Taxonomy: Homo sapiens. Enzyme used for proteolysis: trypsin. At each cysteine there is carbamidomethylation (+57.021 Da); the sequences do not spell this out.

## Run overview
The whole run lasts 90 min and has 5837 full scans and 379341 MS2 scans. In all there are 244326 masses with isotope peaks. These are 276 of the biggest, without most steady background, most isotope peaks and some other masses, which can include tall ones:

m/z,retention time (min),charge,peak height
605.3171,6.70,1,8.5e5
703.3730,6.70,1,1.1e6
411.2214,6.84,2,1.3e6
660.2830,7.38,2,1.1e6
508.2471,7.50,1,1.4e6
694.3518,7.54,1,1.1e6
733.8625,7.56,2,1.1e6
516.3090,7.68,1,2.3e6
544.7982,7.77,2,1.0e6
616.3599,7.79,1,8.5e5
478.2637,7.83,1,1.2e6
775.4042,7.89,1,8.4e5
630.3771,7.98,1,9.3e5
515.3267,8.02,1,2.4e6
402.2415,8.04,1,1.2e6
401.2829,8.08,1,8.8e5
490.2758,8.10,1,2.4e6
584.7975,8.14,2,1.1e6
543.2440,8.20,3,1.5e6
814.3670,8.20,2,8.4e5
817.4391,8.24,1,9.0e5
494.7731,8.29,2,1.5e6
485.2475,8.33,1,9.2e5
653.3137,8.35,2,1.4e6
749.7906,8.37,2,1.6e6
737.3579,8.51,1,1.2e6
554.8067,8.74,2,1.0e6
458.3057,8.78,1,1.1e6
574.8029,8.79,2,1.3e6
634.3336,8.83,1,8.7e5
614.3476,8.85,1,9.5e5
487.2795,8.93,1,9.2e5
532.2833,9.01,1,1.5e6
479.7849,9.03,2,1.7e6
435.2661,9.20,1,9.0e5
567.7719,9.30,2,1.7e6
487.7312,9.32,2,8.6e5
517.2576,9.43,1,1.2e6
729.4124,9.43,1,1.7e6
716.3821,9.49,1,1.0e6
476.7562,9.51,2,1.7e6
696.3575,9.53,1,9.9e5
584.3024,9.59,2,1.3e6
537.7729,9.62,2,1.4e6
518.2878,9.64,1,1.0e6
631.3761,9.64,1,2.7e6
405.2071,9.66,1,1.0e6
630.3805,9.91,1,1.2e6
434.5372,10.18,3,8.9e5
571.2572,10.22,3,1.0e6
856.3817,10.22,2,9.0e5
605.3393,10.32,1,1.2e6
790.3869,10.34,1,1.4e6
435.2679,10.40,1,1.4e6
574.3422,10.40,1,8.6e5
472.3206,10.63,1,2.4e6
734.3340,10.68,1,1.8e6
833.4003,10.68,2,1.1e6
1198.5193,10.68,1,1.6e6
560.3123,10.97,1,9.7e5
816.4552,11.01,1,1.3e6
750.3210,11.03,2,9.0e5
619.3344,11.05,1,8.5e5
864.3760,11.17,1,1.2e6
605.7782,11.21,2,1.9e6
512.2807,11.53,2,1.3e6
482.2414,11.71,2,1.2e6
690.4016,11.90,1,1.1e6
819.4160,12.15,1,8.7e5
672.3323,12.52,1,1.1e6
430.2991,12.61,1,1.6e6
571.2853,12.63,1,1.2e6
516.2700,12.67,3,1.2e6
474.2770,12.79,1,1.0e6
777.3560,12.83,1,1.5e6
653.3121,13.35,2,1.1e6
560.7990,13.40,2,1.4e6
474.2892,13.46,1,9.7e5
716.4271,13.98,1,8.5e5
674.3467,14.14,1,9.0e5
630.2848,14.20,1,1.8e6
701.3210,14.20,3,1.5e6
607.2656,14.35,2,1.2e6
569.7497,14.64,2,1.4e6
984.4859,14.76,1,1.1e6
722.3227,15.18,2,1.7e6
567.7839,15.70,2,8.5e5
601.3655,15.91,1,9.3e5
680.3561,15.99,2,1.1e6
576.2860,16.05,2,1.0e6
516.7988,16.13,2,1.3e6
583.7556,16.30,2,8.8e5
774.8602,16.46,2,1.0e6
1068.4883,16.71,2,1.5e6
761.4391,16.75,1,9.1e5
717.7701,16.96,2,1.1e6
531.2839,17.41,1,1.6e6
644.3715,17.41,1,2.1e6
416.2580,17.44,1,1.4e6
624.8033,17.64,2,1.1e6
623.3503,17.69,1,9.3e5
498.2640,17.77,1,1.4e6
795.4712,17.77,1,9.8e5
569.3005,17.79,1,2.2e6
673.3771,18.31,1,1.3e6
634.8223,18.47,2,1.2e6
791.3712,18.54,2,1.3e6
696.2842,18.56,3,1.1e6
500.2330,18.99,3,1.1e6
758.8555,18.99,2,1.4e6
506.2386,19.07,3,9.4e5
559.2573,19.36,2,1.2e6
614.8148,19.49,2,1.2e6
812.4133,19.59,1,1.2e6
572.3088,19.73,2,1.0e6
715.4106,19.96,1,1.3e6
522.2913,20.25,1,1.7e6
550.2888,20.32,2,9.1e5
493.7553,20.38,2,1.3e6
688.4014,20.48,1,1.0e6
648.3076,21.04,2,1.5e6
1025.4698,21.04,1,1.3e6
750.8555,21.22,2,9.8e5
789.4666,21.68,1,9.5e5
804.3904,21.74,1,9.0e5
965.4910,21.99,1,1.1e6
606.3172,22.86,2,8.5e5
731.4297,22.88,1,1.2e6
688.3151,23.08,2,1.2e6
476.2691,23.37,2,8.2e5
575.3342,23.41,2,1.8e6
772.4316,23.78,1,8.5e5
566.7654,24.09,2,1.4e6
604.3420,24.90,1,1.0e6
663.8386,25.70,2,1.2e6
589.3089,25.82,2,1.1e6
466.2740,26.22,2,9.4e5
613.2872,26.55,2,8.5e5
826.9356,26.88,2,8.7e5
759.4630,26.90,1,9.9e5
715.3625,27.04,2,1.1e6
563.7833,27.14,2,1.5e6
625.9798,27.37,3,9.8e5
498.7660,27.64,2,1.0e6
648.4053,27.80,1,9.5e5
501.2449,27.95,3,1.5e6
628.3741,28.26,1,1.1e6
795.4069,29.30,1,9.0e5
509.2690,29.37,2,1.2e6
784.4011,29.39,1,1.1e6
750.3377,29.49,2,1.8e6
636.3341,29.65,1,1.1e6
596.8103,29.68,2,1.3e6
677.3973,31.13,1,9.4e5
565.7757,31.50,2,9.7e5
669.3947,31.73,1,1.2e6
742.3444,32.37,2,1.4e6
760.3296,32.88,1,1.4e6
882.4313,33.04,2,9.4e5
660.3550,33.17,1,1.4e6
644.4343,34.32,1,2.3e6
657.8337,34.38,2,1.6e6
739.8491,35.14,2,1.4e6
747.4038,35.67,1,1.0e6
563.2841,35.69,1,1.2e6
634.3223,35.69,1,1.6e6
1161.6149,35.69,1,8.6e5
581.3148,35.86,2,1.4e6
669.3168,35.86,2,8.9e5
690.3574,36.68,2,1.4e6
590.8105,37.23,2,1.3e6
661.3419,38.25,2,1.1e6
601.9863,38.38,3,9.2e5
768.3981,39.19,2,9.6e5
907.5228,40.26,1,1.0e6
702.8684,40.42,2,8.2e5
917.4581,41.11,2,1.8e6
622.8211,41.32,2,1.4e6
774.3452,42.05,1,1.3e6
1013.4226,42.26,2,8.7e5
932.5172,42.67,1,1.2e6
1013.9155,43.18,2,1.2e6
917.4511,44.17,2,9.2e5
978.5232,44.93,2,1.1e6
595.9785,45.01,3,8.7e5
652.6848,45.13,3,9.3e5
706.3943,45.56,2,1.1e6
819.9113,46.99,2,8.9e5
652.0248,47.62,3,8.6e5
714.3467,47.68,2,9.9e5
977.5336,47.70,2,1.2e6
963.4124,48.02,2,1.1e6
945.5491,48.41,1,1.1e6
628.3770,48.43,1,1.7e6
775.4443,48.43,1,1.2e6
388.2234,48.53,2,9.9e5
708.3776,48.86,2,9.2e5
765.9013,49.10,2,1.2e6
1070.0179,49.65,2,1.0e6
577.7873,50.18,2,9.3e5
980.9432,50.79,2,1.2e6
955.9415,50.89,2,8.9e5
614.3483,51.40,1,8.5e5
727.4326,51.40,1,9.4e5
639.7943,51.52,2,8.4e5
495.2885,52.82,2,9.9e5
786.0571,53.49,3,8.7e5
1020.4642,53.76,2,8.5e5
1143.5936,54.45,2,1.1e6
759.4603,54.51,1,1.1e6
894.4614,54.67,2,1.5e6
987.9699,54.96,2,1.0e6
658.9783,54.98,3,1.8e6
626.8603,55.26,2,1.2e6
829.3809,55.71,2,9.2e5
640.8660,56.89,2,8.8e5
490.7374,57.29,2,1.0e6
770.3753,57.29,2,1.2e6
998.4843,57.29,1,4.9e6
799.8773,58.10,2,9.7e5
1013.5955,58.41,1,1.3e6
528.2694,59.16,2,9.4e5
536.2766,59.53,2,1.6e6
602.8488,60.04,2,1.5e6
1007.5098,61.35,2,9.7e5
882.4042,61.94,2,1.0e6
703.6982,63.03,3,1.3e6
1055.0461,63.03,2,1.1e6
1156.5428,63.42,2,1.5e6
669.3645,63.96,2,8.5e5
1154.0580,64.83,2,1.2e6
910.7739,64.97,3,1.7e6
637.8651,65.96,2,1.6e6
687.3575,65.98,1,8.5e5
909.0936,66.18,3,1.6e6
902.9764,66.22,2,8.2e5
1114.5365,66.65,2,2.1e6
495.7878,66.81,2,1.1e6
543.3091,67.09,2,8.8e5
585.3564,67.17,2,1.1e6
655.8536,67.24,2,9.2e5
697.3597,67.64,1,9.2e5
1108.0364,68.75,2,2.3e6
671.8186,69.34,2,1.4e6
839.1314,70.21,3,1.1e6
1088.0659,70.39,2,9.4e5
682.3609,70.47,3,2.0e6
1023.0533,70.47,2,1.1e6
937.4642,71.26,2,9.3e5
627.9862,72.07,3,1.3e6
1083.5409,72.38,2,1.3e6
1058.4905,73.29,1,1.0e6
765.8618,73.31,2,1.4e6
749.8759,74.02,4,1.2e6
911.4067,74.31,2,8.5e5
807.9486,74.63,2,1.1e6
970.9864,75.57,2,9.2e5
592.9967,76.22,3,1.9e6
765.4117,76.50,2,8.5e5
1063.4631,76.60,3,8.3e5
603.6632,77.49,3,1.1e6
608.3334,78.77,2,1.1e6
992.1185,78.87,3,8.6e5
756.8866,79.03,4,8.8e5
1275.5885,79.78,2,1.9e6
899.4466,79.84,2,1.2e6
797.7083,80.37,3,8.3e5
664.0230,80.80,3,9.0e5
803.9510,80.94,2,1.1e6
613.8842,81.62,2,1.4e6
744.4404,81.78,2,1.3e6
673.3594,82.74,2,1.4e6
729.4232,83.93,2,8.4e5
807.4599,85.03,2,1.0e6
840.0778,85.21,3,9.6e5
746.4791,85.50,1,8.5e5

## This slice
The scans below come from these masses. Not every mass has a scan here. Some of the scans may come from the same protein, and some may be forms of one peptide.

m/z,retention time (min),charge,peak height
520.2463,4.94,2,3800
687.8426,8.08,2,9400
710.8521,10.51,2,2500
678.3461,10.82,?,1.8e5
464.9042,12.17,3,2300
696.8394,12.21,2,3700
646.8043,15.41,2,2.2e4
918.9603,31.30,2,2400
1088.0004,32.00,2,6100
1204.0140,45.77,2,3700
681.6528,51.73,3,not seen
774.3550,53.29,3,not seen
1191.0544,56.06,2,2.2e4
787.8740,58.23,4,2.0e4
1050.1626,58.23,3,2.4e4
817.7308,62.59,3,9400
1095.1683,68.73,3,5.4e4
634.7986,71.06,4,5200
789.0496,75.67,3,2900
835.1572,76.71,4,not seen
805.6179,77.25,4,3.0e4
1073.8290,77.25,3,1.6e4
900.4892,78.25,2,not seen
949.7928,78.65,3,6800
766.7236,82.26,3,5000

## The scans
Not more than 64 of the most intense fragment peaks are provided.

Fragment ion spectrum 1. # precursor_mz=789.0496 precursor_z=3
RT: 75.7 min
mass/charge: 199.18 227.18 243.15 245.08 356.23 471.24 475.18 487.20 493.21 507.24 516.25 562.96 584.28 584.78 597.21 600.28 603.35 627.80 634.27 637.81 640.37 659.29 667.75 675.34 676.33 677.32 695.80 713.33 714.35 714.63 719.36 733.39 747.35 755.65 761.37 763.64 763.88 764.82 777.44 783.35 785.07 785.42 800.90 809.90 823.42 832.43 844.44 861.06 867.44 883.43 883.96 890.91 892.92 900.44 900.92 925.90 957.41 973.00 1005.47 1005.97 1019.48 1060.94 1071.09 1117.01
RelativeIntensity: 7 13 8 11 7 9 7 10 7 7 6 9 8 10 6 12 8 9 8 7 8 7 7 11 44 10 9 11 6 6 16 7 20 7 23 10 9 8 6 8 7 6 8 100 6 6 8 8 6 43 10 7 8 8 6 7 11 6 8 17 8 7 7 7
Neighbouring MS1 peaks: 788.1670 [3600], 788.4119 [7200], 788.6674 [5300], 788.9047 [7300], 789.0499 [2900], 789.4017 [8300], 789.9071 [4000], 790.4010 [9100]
Explained peaks: y_15^2 at 809.90 | y_12^2 at 676.33 | y_16^2 at 883.43 | y_14^2 at 761.37 | b_6 at 747.35 | y_18^2 iso1 at 1005.97 | a_6 at 719.36 | b_2 at 227.18 | b_5 at 600.28 | y_8 at 957.41 | int. Q(+0.98)D at 245.08 | y_10^2 iso1 at 584.78 | int. LQ(+0.98)DE at 487.20 | y_11^2 at 627.80 | b_4 at 471.24 | y_15-H2O^2 at 800.90 | y_18^2 at 1005.47 | y_10^2 at 584.28 | a_2 at 199.18
Plausible peptides: {"LLQ(+0.98)DEFPGIPSPLDAAVECHR": "probable, 95%"}
From: Hemopexin (HPX, P02790)

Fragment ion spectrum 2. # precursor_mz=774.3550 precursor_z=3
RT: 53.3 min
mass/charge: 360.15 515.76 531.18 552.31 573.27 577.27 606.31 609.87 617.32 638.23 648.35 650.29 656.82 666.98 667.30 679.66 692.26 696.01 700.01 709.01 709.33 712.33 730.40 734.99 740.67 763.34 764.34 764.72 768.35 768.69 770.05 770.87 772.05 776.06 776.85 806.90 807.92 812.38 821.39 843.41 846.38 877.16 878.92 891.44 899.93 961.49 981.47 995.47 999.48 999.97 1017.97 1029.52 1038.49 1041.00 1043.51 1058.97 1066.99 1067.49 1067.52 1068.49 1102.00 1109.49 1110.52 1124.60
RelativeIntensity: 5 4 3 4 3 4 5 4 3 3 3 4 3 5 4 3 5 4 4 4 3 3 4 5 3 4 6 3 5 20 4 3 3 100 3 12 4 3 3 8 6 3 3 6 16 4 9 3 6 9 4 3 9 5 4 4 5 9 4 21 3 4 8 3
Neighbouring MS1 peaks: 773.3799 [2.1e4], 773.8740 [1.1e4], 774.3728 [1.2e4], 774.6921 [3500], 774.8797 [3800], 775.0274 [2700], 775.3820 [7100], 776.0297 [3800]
Explained peaks: parent-NH3^3 at 768.69 | y_15^2 at 899.93 | y_13^2 at 806.90 | y_17^2 at 1038.49 | y_18^2 iso1 at 1067.49 | y_16^2 at 981.47 | y_19^2 at 1110.52 | y_18^2 at 1066.99 | b_4 at 360.15 | y_10^2 at 606.31 | b_7-NH3 at 692.26 | parent-H2O^3 at 768.35 | y_8 at 961.49 | y_6 at 730.40 | y_19-NH3^2 at 1102.00 | y_5 at 617.32 | b_6 at 638.23
Plausible peptides: {"TSGNYDACLQHLACLQDINK": "secure, 99%"}
From: CCR4-NOT transcription complex subunit 10 (CNOT10, Q9H9A5)

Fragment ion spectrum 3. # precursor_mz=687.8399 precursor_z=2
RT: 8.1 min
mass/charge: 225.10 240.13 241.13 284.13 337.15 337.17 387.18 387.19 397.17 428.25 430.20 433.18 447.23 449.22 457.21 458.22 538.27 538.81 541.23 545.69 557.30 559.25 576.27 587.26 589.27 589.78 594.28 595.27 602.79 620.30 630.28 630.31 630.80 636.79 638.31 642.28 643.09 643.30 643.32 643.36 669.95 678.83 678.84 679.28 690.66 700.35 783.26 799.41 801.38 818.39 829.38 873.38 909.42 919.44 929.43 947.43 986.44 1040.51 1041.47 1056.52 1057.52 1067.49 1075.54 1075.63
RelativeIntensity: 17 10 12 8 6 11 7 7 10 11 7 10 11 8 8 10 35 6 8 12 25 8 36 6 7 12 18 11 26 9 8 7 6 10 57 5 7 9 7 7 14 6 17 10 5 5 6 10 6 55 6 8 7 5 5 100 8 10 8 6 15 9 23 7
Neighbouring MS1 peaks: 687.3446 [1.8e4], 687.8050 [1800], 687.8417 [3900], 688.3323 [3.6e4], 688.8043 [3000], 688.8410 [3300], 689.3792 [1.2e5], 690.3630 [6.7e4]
Explained peaks: y_8 at 947.43 | y_11^2 at 638.31 | y_7 at 818.39 | y_5 at 576.27 | y_9^2 at 538.27 | y_10^2 at 602.79 | b_5 at 557.30 | y_9 at 1075.54 | y_10-NH3^2 at 594.28 | parent-H2O^2 at 678.84 | y_9-H2O at 1057.52 | b_4 at 428.25 | y_4 at 447.23 | b_7 at 799.41 | y_5-NH3 at 559.25 | int. EKE at 387.19 | y_4-NH3 at 430.20 | y_7-NH3 at 801.38 | b_9 at 1056.52 | y_8-H2O at 929.43
Plausible peptides: {"VAEKEELEQGSR": "secure, 99%"}
From: SH2 domain-containing protein 4A (SH2D4A, Q9H788)

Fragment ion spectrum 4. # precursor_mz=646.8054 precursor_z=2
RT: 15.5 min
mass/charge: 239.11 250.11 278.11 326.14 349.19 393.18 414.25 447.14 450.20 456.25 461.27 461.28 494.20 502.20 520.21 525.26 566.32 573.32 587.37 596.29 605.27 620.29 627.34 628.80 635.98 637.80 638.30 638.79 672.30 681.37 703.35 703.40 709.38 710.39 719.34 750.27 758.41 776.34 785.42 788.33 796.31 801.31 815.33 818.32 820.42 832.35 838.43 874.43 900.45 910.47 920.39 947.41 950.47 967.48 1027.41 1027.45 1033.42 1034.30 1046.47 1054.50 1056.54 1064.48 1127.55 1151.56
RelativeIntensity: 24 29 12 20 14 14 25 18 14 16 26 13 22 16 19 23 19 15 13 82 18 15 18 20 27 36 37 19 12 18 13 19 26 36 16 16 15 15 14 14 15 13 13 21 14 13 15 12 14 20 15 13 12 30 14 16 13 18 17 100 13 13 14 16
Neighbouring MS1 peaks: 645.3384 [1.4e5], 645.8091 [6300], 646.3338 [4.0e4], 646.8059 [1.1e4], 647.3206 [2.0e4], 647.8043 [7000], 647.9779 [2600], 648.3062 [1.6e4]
Explained peaks: y_9 at 1054.50 | y_10^2 at 596.29 | parent-NH3^2 at 638.30 | parent-H2O^2 at 637.80 | y_8 at 967.48 | y_6 at 709.38 | y_4 at 461.27 | y_7 at 838.43 | y_7-H2O at 820.42 | int. FTNS at 450.20 | b_7 at 832.35 | b_9 at 1033.42
Plausible peptides: {"THSEEFTNSLK": "secure, 99%"}
From: SH2 domain-containing protein 4A (SH2D4A, Q9H788)

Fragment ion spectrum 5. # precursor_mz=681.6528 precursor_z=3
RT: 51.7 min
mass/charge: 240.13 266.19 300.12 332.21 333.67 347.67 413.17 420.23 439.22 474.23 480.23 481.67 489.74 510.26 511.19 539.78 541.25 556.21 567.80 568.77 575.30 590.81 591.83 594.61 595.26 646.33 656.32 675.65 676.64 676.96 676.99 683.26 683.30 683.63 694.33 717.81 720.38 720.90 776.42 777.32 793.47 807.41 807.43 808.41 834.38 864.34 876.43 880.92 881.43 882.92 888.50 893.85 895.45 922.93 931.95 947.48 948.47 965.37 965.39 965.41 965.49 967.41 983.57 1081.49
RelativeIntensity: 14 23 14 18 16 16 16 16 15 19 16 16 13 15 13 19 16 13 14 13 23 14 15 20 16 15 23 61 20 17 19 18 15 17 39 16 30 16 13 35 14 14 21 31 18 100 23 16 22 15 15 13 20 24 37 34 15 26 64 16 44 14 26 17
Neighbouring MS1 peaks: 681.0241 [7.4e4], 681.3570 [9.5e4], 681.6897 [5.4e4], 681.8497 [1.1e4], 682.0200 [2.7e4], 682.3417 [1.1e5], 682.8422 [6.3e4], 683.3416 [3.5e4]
Explained peaks: y_8 at 864.34 | y_9 at 965.39 | parent-H2O^3 at 675.65 | b_9 at 965.49 | b_6 at 694.33 | y_7 at 777.32 | b_9-H2O at 947.48 | b_18-NH3^2 at 922.93 | b_8-H2O at 876.43 | b_17^2 iso1 at 881.43 | b_9-H2O^2 at 474.23 | b_10^2 at 539.78 | b_5 at 595.26 | b_17^2 at 880.92 | b_6^2 at 347.67 | b_7 at 807.41
Plausible peptides: {"CSPHLVLSALTSDNHGATY": "probable, 90%"}
From: Hemopexin (HPX, P02790)

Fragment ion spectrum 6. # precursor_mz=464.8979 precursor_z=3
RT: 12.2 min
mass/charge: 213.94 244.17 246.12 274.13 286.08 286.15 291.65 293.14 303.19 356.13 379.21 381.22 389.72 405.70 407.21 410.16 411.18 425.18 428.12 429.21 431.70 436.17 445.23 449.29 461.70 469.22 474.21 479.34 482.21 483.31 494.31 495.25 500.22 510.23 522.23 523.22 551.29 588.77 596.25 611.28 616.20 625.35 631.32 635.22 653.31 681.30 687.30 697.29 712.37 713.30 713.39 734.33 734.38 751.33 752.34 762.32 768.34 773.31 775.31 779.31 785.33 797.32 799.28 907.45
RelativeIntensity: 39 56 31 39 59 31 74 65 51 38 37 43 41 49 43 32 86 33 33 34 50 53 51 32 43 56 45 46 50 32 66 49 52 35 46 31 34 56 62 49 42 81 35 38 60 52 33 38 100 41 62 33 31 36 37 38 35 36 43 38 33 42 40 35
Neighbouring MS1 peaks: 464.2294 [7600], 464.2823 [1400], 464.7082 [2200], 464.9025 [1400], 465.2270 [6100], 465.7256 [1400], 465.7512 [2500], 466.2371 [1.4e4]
Explained peaks: y_6 at 712.37 | b_3 at 411.18 | y_5 at 625.35 | y_4 at 494.31 | a_6 at 653.31 | int. SMIH at 469.22 | y_2 at 244.17 | b_6 at 681.30 | y_3 at 381.22 | b_2 at 274.13 | b_7-NH3 at 751.33 | b_7 at 768.34 | y_10-H2O^2 at 551.29 | a_2 at 246.12
Plausible peptides: {"CLHQAASMIHPK": "secure, 99%"}
From: CCR4-NOT transcription complex subunit 10 (CNOT10, Q9H9A5)

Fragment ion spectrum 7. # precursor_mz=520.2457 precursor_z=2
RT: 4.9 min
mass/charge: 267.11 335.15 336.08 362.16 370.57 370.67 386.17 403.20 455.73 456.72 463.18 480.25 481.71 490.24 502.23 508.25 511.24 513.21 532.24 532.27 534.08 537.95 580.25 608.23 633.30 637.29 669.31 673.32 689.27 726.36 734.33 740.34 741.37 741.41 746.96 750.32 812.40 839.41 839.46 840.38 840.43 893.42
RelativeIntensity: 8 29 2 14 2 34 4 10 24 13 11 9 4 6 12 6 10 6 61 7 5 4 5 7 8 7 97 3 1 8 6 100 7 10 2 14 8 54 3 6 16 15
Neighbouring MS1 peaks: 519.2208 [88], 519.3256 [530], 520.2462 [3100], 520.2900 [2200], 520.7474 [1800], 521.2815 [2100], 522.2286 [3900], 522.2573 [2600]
Explained peaks: y_6 at 740.34 | y_5 at 669.31 | y_4 at 532.24 | y_7 at 839.41 | y_6^2 at 370.67 | y_5^2 at 335.15 | y_8^2 at 455.73 | y_8-NH3 at 893.42 | y_6-NH3^2 at 362.16 | y_3 at 403.20 | parent-H2O^2 at 511.24 | a_5 at 480.25 | b_6 at 637.29 | b_5 at 508.25 | b_5-H2O at 490.24
Plausible peptides: {"EAVAHENNR": "secure, 99%"}
From: Gamma-soluble NSF attachment protein (NAPG, Q99747)

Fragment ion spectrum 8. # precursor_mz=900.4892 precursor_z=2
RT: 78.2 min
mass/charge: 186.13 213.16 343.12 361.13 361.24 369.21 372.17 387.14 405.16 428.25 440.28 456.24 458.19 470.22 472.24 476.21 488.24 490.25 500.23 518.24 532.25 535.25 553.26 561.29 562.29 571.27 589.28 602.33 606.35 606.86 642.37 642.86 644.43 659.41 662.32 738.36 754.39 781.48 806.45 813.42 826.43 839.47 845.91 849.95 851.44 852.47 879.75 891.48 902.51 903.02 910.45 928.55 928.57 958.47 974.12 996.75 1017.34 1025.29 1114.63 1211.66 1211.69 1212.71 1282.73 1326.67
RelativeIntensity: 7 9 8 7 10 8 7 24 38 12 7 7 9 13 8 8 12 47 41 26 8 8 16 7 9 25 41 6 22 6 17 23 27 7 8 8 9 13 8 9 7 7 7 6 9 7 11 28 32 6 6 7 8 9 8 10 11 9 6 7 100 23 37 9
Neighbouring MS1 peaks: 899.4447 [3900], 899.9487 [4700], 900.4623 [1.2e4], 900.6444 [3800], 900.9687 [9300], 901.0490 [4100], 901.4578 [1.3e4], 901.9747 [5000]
Explained peaks: y_10 at 1211.69 | a_5 at 490.25 | b_5-H2O at 500.23 | b_6 at 589.28 | b_4 at 405.16 | y_11 at 1282.73 | parent-H2O^2 at 891.48 | y_6 at 644.43 | b_5 at 518.24 | b_6-H2O at 571.27 | b_4-H2O at 387.14 | y_10^2 at 606.35 | y_7 at 781.48 | y_3 at 361.24 | b_12 at 1326.67 | int. PWFHGI at 738.36 | y_8 at 928.57 | y_14^2 at 806.45 | y_9 at 1114.63 | y_15^2 at 849.95
Plausible peptides: {"TSDTIAPWFHGILTLK": "secure, 99%"}
From: SH2 domain-containing protein 4A (SH2D4A, Q9H788)

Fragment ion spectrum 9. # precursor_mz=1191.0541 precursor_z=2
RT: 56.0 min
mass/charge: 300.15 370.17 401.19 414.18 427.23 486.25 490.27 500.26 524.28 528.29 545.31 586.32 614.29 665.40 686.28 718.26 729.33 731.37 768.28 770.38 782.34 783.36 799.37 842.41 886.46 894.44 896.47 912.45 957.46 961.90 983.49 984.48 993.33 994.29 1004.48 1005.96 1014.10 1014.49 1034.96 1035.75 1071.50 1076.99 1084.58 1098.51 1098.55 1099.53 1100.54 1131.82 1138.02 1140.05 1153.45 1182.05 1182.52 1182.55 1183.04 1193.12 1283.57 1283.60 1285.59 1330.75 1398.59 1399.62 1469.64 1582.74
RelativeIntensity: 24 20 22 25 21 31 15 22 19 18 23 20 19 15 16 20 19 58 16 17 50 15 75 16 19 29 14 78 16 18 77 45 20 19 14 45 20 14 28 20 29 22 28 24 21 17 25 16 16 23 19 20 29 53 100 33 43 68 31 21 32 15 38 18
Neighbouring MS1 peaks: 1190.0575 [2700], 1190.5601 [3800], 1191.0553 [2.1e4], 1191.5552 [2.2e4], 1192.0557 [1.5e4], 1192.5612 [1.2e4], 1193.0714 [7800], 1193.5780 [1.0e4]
Explained peaks: nothing assigned
Plausible peptides: unidentified

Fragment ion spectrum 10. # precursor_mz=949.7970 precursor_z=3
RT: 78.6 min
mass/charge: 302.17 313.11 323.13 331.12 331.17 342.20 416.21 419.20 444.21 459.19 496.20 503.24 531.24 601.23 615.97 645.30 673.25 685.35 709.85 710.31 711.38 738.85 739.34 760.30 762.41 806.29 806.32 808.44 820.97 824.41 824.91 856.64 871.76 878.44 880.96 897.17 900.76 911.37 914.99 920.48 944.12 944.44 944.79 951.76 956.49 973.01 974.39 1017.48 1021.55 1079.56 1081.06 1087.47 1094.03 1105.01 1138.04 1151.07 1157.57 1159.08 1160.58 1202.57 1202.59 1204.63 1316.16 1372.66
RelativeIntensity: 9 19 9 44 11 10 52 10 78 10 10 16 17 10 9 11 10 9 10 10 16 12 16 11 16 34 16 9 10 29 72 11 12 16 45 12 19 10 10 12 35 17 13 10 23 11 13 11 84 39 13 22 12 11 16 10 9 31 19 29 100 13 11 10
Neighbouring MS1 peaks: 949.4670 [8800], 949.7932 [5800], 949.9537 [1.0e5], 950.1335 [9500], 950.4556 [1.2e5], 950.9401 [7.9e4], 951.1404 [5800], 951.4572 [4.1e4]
Explained peaks: y_21^2 at 1202.59 | y_18^2 at 1021.55 | b_4 at 444.21 | a_4 at 416.21 | y_15^2 at 880.96 | b_3 at 331.12 | parent-NH3^3 at 944.12 | b_7 at 806.29 | y_20^2 at 1159.08 | y_14^2 at 824.41 | b_10 at 1087.47 | b_3-H2O at 313.11 | b_5 at 531.24 | y_12^2 at 711.38 | a_5 at 503.24 | b_9 at 974.39 | y_23^2 at 1316.16 | y_17^2 at 973.01 | b_6-H2O at 673.25
Plausible peptides: {"DTNISCDPALLPEPNHVMLNHLYAL": "probable, 90%"}
From: 5'-AMP-activated protein kinase subunit beta-2 (PRKAB2, O43741)

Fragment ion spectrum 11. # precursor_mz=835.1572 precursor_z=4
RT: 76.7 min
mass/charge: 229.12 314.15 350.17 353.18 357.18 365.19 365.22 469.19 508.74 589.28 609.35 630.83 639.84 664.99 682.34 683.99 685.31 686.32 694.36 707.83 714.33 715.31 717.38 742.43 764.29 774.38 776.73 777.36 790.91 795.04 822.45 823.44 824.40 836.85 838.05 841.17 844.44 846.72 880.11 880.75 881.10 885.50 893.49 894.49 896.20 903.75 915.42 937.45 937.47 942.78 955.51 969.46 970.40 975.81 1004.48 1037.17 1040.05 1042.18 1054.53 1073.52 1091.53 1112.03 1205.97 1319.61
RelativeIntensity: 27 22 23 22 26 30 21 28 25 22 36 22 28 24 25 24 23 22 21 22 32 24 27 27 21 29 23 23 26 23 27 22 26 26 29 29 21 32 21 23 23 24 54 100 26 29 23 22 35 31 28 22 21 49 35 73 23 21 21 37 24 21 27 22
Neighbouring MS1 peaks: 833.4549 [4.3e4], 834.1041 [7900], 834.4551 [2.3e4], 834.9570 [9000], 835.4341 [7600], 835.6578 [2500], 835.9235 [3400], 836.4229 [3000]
Explained peaks: y_25^3 at 1037.17 | y_8 at 1004.48 | b_2 at 229.12 | y_3-H2O at 357.18 | b_5-H2O at 682.34 | b_8-H2O at 969.46 | y_22^3 at 880.11 | y_7 at 844.44
Plausible peptides: {"EVWVWVMGEHHLDKPYDVLCNEIIAER": "uncertain, 60%"}
From: SH2 domain-containing protein 4A (SH2D4A, Q9H788), if the peptide is right

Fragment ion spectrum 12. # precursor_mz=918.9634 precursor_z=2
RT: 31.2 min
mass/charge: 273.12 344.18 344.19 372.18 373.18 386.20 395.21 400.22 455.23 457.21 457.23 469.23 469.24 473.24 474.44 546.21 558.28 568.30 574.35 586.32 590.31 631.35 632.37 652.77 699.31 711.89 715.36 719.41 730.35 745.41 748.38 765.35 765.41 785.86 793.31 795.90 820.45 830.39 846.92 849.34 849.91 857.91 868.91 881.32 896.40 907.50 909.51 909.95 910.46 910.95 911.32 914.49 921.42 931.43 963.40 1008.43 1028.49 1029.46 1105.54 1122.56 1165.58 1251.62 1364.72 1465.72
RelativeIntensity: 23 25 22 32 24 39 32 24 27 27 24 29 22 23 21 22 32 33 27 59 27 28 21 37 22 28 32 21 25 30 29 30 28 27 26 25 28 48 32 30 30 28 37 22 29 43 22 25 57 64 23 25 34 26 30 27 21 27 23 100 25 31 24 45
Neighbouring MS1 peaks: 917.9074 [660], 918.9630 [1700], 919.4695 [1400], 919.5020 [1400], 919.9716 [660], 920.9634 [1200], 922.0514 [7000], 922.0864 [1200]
Explained peaks: y_11 at 1122.56 | b_6 at 586.32 | parent-NH3^2 at 910.46 | b_8 at 830.39 | y_14 at 1465.72 | b_6-H2O at 568.30 | y_16^2 at 846.92 | b_4 at 372.18 | b_7 at 715.36 | y_12 at 1251.62 | b_5-H2O at 455.23 | y_5 at 574.35 | b_9 at 931.43 | int. TLE at 344.18 | parent-H2O^2 at 909.95 | b_3 at 273.12 | b_5 at 473.24 | y_11-NH3 at 1105.54 | a_4 at 344.19
Plausible peptides: {"SGQVTLEDTSTSGTVINK": "secure, 99%"}
From: E3 ubiquitin-protein ligase CHFR (CHFR, Q96EP1)

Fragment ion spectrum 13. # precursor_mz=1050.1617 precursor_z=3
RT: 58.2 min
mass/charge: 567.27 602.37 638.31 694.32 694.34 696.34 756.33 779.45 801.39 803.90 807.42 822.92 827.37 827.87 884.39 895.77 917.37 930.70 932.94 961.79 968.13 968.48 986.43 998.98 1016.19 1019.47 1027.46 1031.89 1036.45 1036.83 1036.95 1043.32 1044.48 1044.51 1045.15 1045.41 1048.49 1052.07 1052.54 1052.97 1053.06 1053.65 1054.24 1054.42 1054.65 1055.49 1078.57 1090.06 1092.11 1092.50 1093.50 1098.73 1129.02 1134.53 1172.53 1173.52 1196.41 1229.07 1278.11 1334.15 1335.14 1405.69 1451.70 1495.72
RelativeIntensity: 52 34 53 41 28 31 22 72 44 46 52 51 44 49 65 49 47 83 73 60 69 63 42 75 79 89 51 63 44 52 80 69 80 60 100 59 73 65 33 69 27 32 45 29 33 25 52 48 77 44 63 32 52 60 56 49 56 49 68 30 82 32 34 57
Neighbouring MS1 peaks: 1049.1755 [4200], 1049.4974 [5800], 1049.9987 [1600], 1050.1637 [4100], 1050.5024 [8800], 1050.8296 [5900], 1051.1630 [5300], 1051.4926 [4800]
Explained peaks: parent-NH3^3 at 1044.48 | b_20^2 at 1048.49 | y_15^2 at 884.39 | b_14 at 1495.72 | b_7 at 807.42 | b_10 at 1078.57 | y_14^2 iso1 at 827.87 | y_6-H2O at 801.39 | y_8-NH3 at 1036.45 | y_14^2 at 827.37 | y_19^2 at 1092.50 | y_24^2 at 1334.15 | b_6 at 694.34
Plausible peptides: {"CSPHLVLSALTSDNHGATYAFSGTHYWR": "probable, 90%"}
From: Hemopexin (HPX, P02790)

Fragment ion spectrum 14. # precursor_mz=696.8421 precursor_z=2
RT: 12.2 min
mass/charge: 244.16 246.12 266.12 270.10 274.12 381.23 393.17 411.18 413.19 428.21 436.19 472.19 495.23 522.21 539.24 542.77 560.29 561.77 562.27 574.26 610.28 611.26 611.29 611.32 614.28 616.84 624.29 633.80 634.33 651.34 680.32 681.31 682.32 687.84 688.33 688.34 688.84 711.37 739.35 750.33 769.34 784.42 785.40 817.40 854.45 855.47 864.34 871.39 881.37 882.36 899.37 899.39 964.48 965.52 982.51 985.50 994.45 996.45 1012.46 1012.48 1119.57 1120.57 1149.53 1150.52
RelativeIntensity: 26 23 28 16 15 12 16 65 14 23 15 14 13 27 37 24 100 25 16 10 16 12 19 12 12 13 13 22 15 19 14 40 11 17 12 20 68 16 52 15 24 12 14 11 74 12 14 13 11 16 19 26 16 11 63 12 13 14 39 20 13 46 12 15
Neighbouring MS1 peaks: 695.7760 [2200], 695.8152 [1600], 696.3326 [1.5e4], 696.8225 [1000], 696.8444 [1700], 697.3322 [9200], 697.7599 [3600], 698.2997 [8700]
The same neutral mass as scan 6, in a different charge state and at about the same time. Recurring here: scan 6's b_2, b_3, b_6, y_2 and y_3.
Explained peaks: y_10^2 at 560.29 | y_8 at 854.45 | b_3 at 411.18 | y_9 at 982.51 | b_6 at 681.31 | b_4 at 539.24 | b_4-NH3 at 522.21 | b_8 at 899.39 | y_2 at 244.16 | b_9 at 1012.48 | parent-H2O^2 iso1 at 688.34 | parent-H2O^2 at 687.84 | b_8-NH3 at 882.36 | b_3-H2O at 393.17 | b_5 at 610.28 | b_7-H2O at 750.33 | b_2 at 274.12 | y_11^2 at 616.84 | a_8 at 871.39 | y_10 at 1119.57 | b_9-H2O at 994.45 | y_3 at 381.23 | parent-NH3^2 at 688.33 | b_10 at 1149.53 | b_8-H2O at 881.37
Plausible peptides: {"CLHQAASMIHPK": "secure, 99%"}
From: CCR4-NOT transcription complex subunit 10 (CNOT10, Q9H9A5)

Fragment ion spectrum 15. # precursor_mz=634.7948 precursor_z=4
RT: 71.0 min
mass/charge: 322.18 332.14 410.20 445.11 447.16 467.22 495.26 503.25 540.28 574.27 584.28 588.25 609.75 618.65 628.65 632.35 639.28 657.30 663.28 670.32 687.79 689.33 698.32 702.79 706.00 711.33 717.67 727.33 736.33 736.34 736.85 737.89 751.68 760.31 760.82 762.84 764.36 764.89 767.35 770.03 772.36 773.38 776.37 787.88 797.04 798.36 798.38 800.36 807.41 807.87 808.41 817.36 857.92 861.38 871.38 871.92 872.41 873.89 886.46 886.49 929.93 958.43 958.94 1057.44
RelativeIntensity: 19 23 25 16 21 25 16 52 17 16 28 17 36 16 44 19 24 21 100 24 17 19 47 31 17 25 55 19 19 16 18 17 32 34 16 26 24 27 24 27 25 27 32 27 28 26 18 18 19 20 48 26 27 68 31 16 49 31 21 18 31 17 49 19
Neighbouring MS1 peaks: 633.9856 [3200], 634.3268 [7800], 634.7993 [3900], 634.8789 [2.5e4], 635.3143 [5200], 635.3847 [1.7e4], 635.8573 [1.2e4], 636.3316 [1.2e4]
Explained peaks: y_6 at 663.28 | y_5 at 503.25 | y_11^2 at 609.75 | y_14^2 at 760.31 | y_7 at 776.37 | y_13^2 at 702.79 | y_17^2 at 929.93 | y_22^3 at 770.03 | b_15-H2O^2 at 762.84 | y_6^2 at 332.14 | b_14-H2O^2 at 727.33 | b_16-H2O^2 at 798.38 | b_14^2 iso1 at 736.85 | b_9-H2O at 886.49 | y_18^2 at 958.43 | b_14^2 at 736.34
Plausible peptides: {"EVGTPHGIILDSVDAAFICPGSSR and a calcium ion in place of two protons (+37.947 Da), position not fixed by the fragments": "uncertain, 40%"}
From: Hemopexin (HPX, P02790), if the peptide is right

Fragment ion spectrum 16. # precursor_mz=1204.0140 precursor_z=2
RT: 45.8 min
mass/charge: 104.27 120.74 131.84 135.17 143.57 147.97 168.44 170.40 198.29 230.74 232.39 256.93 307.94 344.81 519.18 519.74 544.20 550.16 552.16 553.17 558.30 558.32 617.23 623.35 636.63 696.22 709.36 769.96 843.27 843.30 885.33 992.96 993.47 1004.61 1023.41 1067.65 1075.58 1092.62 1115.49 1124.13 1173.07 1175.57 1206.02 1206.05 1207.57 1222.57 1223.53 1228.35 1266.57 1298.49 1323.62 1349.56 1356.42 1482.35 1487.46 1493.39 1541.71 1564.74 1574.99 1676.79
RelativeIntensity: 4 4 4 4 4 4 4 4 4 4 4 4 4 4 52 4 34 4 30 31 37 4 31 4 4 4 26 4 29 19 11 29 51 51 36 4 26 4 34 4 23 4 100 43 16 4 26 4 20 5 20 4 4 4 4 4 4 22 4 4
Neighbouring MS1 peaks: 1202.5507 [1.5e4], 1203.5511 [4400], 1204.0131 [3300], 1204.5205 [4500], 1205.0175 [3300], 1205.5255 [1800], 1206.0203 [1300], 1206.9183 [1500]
Explained peaks: b_16^2 iso1 at 993.47 | y_4 at 552.16 | y_6 at 843.27 | b_16^2 at 992.96 | b_6 at 709.36 | b_13 at 1564.74 | b_11 at 1323.62
Plausible peptides: {"LEHLESQELDEQIYQEDEC": "probable, 90%"}
From: Transcription factor ETV6 (ETV6, P41212)

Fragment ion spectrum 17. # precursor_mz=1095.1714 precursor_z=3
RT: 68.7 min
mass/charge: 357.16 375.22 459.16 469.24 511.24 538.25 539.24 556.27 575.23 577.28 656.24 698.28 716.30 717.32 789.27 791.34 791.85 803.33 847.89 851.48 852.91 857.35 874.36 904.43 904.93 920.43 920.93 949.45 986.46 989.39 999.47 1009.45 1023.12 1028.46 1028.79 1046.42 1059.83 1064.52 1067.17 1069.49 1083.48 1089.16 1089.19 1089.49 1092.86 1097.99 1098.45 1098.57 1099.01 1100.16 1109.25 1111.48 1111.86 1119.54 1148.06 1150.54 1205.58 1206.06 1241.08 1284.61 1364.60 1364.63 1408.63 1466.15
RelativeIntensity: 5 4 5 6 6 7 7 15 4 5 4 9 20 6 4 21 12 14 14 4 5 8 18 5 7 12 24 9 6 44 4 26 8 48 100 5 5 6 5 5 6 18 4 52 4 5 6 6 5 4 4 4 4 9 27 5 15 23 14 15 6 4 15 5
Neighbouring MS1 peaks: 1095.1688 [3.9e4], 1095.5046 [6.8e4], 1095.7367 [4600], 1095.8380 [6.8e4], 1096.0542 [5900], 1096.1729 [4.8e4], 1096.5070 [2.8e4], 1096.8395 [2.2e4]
Explained peaks: y_28^3 iso1 at 1028.79 | parent-NH3^3 at 1089.49 | y_28^3 at 1028.46 | b_10 at 989.39 | y_20^2 at 1148.06 | y_27^3 at 1009.45 | b_18^2 iso1 at 920.93 | y_13^2 at 791.34 | b_7 at 716.30 | b_9 at 874.36 | parent-H2O^3 at 1089.16 | b_6 at 556.27 | y_23^2 at 1284.61 | y_21^2 at 1205.58 | y_22^2 at 1241.08 | b_8 at 803.33 | y_14^2 at 847.89 | b_18^2 at 920.43 | b_7-H2O at 698.28 | y_19^2 at 1119.54 | b_9-NH3 at 857.35 | b_6-NH3 at 539.24 | y_15^2 iso1 at 904.93 | b_5 at 469.24 | int. PNSC at 459.16 | y_15^2 at 904.43 | y_5 at 577.28 | b_11 at 1046.42 | y_3 at 375.22 | y_24^2 at 1364.63
Plausible peptides: {"SLGPNSCSAN(+0.98)GPGLYLIHGPNLYCYSDVEK": "probable, 90%"}
From: Hemopexin (HPX, P02790)

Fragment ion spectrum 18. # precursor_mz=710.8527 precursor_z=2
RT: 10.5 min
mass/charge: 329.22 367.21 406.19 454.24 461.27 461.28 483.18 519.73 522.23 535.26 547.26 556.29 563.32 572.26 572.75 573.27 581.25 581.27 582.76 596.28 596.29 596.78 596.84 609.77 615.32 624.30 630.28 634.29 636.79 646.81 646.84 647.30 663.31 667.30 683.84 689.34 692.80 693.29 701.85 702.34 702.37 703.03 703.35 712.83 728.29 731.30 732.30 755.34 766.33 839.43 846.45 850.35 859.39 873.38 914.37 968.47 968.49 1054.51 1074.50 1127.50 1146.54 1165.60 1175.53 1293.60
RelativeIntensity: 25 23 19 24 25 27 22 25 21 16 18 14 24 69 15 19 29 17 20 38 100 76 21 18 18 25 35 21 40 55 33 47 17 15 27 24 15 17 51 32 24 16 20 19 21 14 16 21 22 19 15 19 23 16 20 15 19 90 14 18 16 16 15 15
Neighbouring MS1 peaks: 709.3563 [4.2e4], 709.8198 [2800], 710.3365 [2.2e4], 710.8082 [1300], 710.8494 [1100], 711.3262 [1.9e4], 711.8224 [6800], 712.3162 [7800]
Relative to scan 4, the neutral mass is about 128.09 Da heavier. Shared peaks include scan 4's y_4, y_9 and y_10^2.
Explained peaks: y_10^2 at 596.29 | y_9 at 1054.51 | b_10-H2O^2 at 572.26 | y_11^2 at 646.81 | parent-H2O^2 at 701.85 | parent-NH3^2 at 702.34 | y_3-H2O at 329.22 | y_4 at 461.27 | b_4 at 454.24 | b_7 at 859.39 | b_3 at 367.21 | b_10^2 at 581.27 | b_10-NH3^2 at 572.75 | b_9 at 1074.50
Plausible peptides: {"KTHSEEFTNSLK": "secure, 99%"}
From: SH2 domain-containing protein 4A (SH2D4A, Q9H788)

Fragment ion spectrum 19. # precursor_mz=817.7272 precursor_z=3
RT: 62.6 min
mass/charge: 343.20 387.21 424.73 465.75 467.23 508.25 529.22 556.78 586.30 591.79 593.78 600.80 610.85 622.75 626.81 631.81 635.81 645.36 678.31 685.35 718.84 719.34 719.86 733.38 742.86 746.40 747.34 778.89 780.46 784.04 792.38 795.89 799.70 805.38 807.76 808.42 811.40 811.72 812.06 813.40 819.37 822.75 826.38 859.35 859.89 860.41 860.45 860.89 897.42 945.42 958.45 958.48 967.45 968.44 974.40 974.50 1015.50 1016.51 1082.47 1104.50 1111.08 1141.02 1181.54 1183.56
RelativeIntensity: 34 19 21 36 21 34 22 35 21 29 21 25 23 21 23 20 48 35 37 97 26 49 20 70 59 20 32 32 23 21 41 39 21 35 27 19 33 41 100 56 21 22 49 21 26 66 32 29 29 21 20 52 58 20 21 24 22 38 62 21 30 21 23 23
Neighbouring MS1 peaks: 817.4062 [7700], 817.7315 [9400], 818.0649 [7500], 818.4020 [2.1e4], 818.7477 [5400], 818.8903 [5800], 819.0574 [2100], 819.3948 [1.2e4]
Explained peaks: parent-NH3^3 at 812.06 | b_13^2 at 685.35 | b_6 at 733.38 | y_9 at 1082.47 | b_14^2 at 742.86 | y_8 at 967.45 | b_7-NH3 at 813.40 | b_8 at 958.48 | b_12^2 at 635.81 | parent-H2O^3 at 811.72 | y_5 at 678.31 | b_16-NH3^2 at 805.38 | b_10^2 at 556.78 | b_9^2 at 508.25 | y_14^2 at 747.34 | b_11-NH3^2 at 591.79 | y_16^2 at 859.89 | y_13^2 at 718.84 | b_12-H2O^2 at 626.81 | y_10 at 1181.54 | b_9 at 1015.50
Plausible peptides: {"PIAHQWPQGPSAVDAAFSWEEK": "probable, 90%"}
From: Hemopexin (HPX, P02790)

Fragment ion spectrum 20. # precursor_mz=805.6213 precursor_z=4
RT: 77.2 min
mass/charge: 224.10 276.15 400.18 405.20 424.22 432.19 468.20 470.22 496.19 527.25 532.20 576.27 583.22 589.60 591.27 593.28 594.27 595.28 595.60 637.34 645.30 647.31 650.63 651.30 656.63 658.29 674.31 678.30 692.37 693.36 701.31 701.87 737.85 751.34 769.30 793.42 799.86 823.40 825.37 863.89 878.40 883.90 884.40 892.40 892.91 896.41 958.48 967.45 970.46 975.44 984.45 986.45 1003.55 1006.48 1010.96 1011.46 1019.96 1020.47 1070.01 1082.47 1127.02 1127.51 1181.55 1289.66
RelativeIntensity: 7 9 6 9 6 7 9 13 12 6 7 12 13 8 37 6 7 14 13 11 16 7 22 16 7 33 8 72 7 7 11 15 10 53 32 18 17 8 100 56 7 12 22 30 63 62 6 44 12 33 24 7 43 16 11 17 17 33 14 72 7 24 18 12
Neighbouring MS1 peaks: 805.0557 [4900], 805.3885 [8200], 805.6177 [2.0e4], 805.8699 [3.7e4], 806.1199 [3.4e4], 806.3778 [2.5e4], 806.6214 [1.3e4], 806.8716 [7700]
Against scan 19, the neutral mass is about 768.30 Da heavier. The peaks in common include scan 19's y_5, y_8, y_9 and y_10. Moved by the same mass, divided by the ion's charge: that scan's b_9^2 to 892.40 (b_15^2 here), b_12^2 to 1019.96 (b_18^2 here), b_14^2 to 1127.02 (b_20^2 here).
Explained peaks: y_6 at 825.37 | y_5 at 678.30 | y_9 at 1082.47 | y_7 at 896.41 | b_14^2 at 863.89 | b_12^2 at 751.34 | y_8 at 967.45 | y_4 at 591.27 | b_11^2 at 658.29 | b_17-H2O^2 at 975.44 | b_18^2 iso1 at 1020.47 | b_6 at 769.30 | b_15^2 at 892.40 | b_17^2 at 984.45 | b_15-NH3^2 iso1 at 884.40 | y_10 at 1181.55 | b_18^2 at 1019.96 | b_18-NH3^2 at 1011.46 | b_13^2 at 799.86 | b_15^3 at 595.28 | b_5 at 583.22 | int. PSAVD at 470.22 | b_14^3 at 576.27 | b_15-NH3^2 at 883.90 | b_4 at 496.19 | b_18-H2O^2 at 1010.96 | y_2 at 276.15 | y_3 at 405.20 | a_4 at 468.20 | b_20^2 at 1127.02 | b_17^3 at 656.63 | y_7-H2O at 878.40 | int. SWEE at 532.20 | b_10^2 at 594.27
Plausible peptides: {"DGWHSWPIAHQWPQGPSAVDAAFSWEEK": "secure, 99%"}
From: Hemopexin (HPX, P02790)

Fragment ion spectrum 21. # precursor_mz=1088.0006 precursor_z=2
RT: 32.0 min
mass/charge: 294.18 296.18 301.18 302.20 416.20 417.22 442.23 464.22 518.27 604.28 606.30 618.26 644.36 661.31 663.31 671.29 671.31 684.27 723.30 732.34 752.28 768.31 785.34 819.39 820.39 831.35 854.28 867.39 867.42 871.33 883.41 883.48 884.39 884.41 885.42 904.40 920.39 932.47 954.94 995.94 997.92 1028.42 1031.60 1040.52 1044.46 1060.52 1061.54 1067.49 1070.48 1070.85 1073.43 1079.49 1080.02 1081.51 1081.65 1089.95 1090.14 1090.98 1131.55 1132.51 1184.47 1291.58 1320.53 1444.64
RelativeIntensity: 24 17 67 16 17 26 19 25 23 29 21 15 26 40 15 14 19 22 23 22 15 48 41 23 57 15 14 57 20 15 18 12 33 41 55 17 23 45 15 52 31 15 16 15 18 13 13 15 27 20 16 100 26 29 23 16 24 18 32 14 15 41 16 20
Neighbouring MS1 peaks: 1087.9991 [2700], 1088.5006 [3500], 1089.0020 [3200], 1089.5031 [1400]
Explained peaks: parent-NH3^2 at 1079.49 | y_3 at 301.18 | y_17^2 at 867.39 | y_19^2 at 995.94 | b_7-NH3 at 768.31 | y_10 at 932.47 | b_7 at 785.34 | b_8 at 884.41 | y_13 at 1291.58 | y_7 at 661.31 | y_12 at 1131.55 | y_6 at 604.28 | y_9 at 819.39 | y_8 at 732.34 | b_4 at 442.23 | b_6 at 671.31 | b_9 at 1044.46 | y_4 at 416.20 | y_11 at 1060.52
Plausible peptides: {"ALQENDNVCAQLSAGSTDPGK": "secure, 99%"}
From: CCR4-NOT transcription complex subunit 10 (CNOT10, Q9H9A5)

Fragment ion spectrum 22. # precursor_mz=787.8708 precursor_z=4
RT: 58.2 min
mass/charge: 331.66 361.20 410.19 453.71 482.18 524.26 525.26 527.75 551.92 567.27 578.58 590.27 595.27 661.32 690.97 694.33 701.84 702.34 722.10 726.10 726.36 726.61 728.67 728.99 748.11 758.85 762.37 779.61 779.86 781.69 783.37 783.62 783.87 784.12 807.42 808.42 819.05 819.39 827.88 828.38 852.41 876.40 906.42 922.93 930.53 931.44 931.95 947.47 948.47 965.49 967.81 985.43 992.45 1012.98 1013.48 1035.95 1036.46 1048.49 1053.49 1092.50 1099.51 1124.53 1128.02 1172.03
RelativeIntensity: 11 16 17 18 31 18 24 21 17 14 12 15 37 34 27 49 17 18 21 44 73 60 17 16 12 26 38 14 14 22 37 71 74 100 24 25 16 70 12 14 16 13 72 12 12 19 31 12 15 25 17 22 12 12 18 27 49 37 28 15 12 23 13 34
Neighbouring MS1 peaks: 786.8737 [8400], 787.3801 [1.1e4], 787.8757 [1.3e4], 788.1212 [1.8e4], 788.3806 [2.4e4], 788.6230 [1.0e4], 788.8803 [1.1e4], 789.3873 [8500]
The same neutral mass as scan 13, at another charge and at about the same time. Shared peaks include that scan's b_6, b_7, b_20^2 and y_19^2.
Explained peaks: parent-NH3^4 iso2 at 784.12 | parent-NH3^4 iso1 at 783.87 | y_26^4 iso1 at 726.36 | y_7 at 906.42 | parent-NH3^4 at 783.62 | y_6 at 819.39 | y_26^4 iso2 at 726.61 | b_6 at 694.33 | y_8-NH3 at 1036.46 | y_26^4 at 726.10 | y_5 at 762.37 | b_5 at 595.27 | b_20^2 at 1048.49 | parent-H2O^4 at 783.37 | y_4 at 661.32 | b_18^2 iso1 at 931.95 | b_4 at 482.18 | y_8 at 1053.49 | y_18^3 at 690.97 | y_18^2 at 1035.95 | y_13^2 at 758.85 | b_9 at 965.49 | b_7 iso1 at 808.42 | b_7 at 807.42 | y_9 at 1124.53 | y_17^2 at 985.43 | b_18^2 at 931.44 | y_7^2 at 453.71 | b_19^2 iso1 at 1013.48 | y_3 at 524.26 | y_6^2 at 410.19 | y_26^3 at 967.81 | y_14^3 at 551.92 | y_19^3 at 728.67 | y_25^4 at 701.84 | y_2 at 361.20 | y_22^3 at 819.05 | y_19^2 at 1092.50 | a_5 at 567.27 | y_20^2 at 1128.02 | b_9-H2O at 947.47 | b_18-NH3^2 at 922.93 | b_19^2 at 1012.98
Plausible peptides: {"CSPHLVLSALTSDNHGATYAFSGTHYWR": "secure, 99%"}
From: Hemopexin (HPX, P02790)

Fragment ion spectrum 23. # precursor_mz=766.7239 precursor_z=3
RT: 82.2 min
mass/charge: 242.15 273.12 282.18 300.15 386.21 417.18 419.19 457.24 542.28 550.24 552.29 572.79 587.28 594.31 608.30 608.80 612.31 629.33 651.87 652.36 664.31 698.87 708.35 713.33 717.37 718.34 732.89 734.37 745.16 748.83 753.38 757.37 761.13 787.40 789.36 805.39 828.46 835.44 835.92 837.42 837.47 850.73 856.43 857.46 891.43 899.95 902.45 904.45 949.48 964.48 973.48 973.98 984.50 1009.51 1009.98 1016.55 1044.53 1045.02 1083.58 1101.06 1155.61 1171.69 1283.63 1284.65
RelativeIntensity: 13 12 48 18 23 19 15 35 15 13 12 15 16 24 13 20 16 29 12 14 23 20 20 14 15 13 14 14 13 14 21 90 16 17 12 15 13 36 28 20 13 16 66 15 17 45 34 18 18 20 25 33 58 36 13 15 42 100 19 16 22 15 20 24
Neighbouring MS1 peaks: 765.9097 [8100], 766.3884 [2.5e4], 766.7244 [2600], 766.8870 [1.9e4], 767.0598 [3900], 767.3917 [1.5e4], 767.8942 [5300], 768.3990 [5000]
Explained peaks: y_6 at 757.37 | y_7 at 856.43 | y_8 at 984.50 | b_3 at 282.18 | y_15^2 at 899.95 | y_18^2 at 1044.53 | y_14^2 at 835.44 | y_4 at 457.24 | b_8 at 902.45 | y_16^2 iso1 at 973.98 | b_6 at 629.33 | y_16^2 at 973.48 | y_5 at 594.31 | y_11 iso1 at 1284.65 | y_3 at 386.21 | y_12^2 at 698.87 | y_11 at 1283.63 | y_16-H2O^2 at 964.48 | y_9 at 1083.58 | y_15-NH3^2 at 891.43 | y_19^2 at 1101.06 | y_9^2 at 542.28 | y_19^3 at 734.37 | b_7 at 789.36
Plausible peptides: {"PLAAFECLIEAVQVYHANPR": "secure, 99%"}
From: CCR4-NOT transcription complex subunit 10 (CNOT10, Q9H9A5)

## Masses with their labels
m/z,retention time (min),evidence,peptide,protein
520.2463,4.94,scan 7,EAVAHENNR,NAPG
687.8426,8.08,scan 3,VAEKEELEQGSR,SH2D4A
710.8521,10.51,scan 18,KTHSEEFTNSLK,SH2D4A
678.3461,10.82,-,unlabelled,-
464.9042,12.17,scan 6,CLHQAASMIHPK,CNOT10
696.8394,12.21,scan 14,CLHQAASMIHPK,CNOT10
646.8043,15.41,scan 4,THSEEFTNSLK,SH2D4A
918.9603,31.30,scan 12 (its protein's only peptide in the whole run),SGQVTLEDTSTSGTVINK,CHFR (rests on one peptide)
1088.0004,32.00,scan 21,ALQENDNVCAQLSAGSTDPGK,CNOT10
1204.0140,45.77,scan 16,LEHLESQELDEQIYQEDEC,ETV6
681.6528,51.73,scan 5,CSPHLVLSALTSDNHGATY,HPX
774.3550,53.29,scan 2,TSGNYDACLQHLACLQDINK,CNOT10
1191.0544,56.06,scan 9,unlabelled,-
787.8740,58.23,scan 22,CSPHLVLSALTSDNHGATYAFSGTHYWR,HPX
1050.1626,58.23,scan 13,CSPHLVLSALTSDNHGATYAFSGTHYWR,HPX
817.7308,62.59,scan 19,PIAHQWPQGPSAVDAAFSWEEK,HPX
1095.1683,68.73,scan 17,SLGPNSCSAN(+0.98)GPGLYLIHGPNLYCYSDVEK,HPX
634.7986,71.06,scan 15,"EVGTPHGIILDSVDAAFICPGSSR and a calcium ion in place of two protons (+37.947 Da), position not fixed by the fragments (only a guess)","HPX, if the peptide is right"
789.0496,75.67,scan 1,LLQ(+0.98)DEFPGIPSPLDAAVECHR,HPX
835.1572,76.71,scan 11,EVWVWVMGEHHLDKPYDVLCNEIIAER (uncertain),"SH2D4A, if the peptide is right"
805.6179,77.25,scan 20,DGWHSWPIAHQWPQGPSAVDAAFSWEEK,HPX
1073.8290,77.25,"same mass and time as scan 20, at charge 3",DGWHSWPIAHQWPQGPSAVDAAFSWEEK,HPX
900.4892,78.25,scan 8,TSDTIAPWFHGILTLK,SH2D4A
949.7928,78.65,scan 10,DTNISCDPALLPEPNHVMLNHLYAL,PRKAB2
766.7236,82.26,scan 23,PLAAFECLIEAVQVYHANPR,CNOT10

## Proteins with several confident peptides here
- Scans 1, 5, 13, 17, 19, 20 and 22: 6 peptides of Hemopexin (HPX, P02790). These scans cover residues 131-151, 257-284, 290-317 and 412-441 of its 462 residues. Scan 15 may belong here too.
- Scans 2, 6, 14, 21 and 23: 4 peptides of CCR4-NOT transcription complex subunit 10 (CNOT10, Q9H9A5). These scans cover residues 39-58, 319-339, 371-390 and 665-676 of its 744 residues.
- Scans 3, 4, 8 and 18: 4 peptides of SH2 domain-containing protein 4A (SH2D4A, Q9H788). These scans cover residues 115-126, 149-160 and 340-355 of its 454 residues. Scan 11 may belong here too.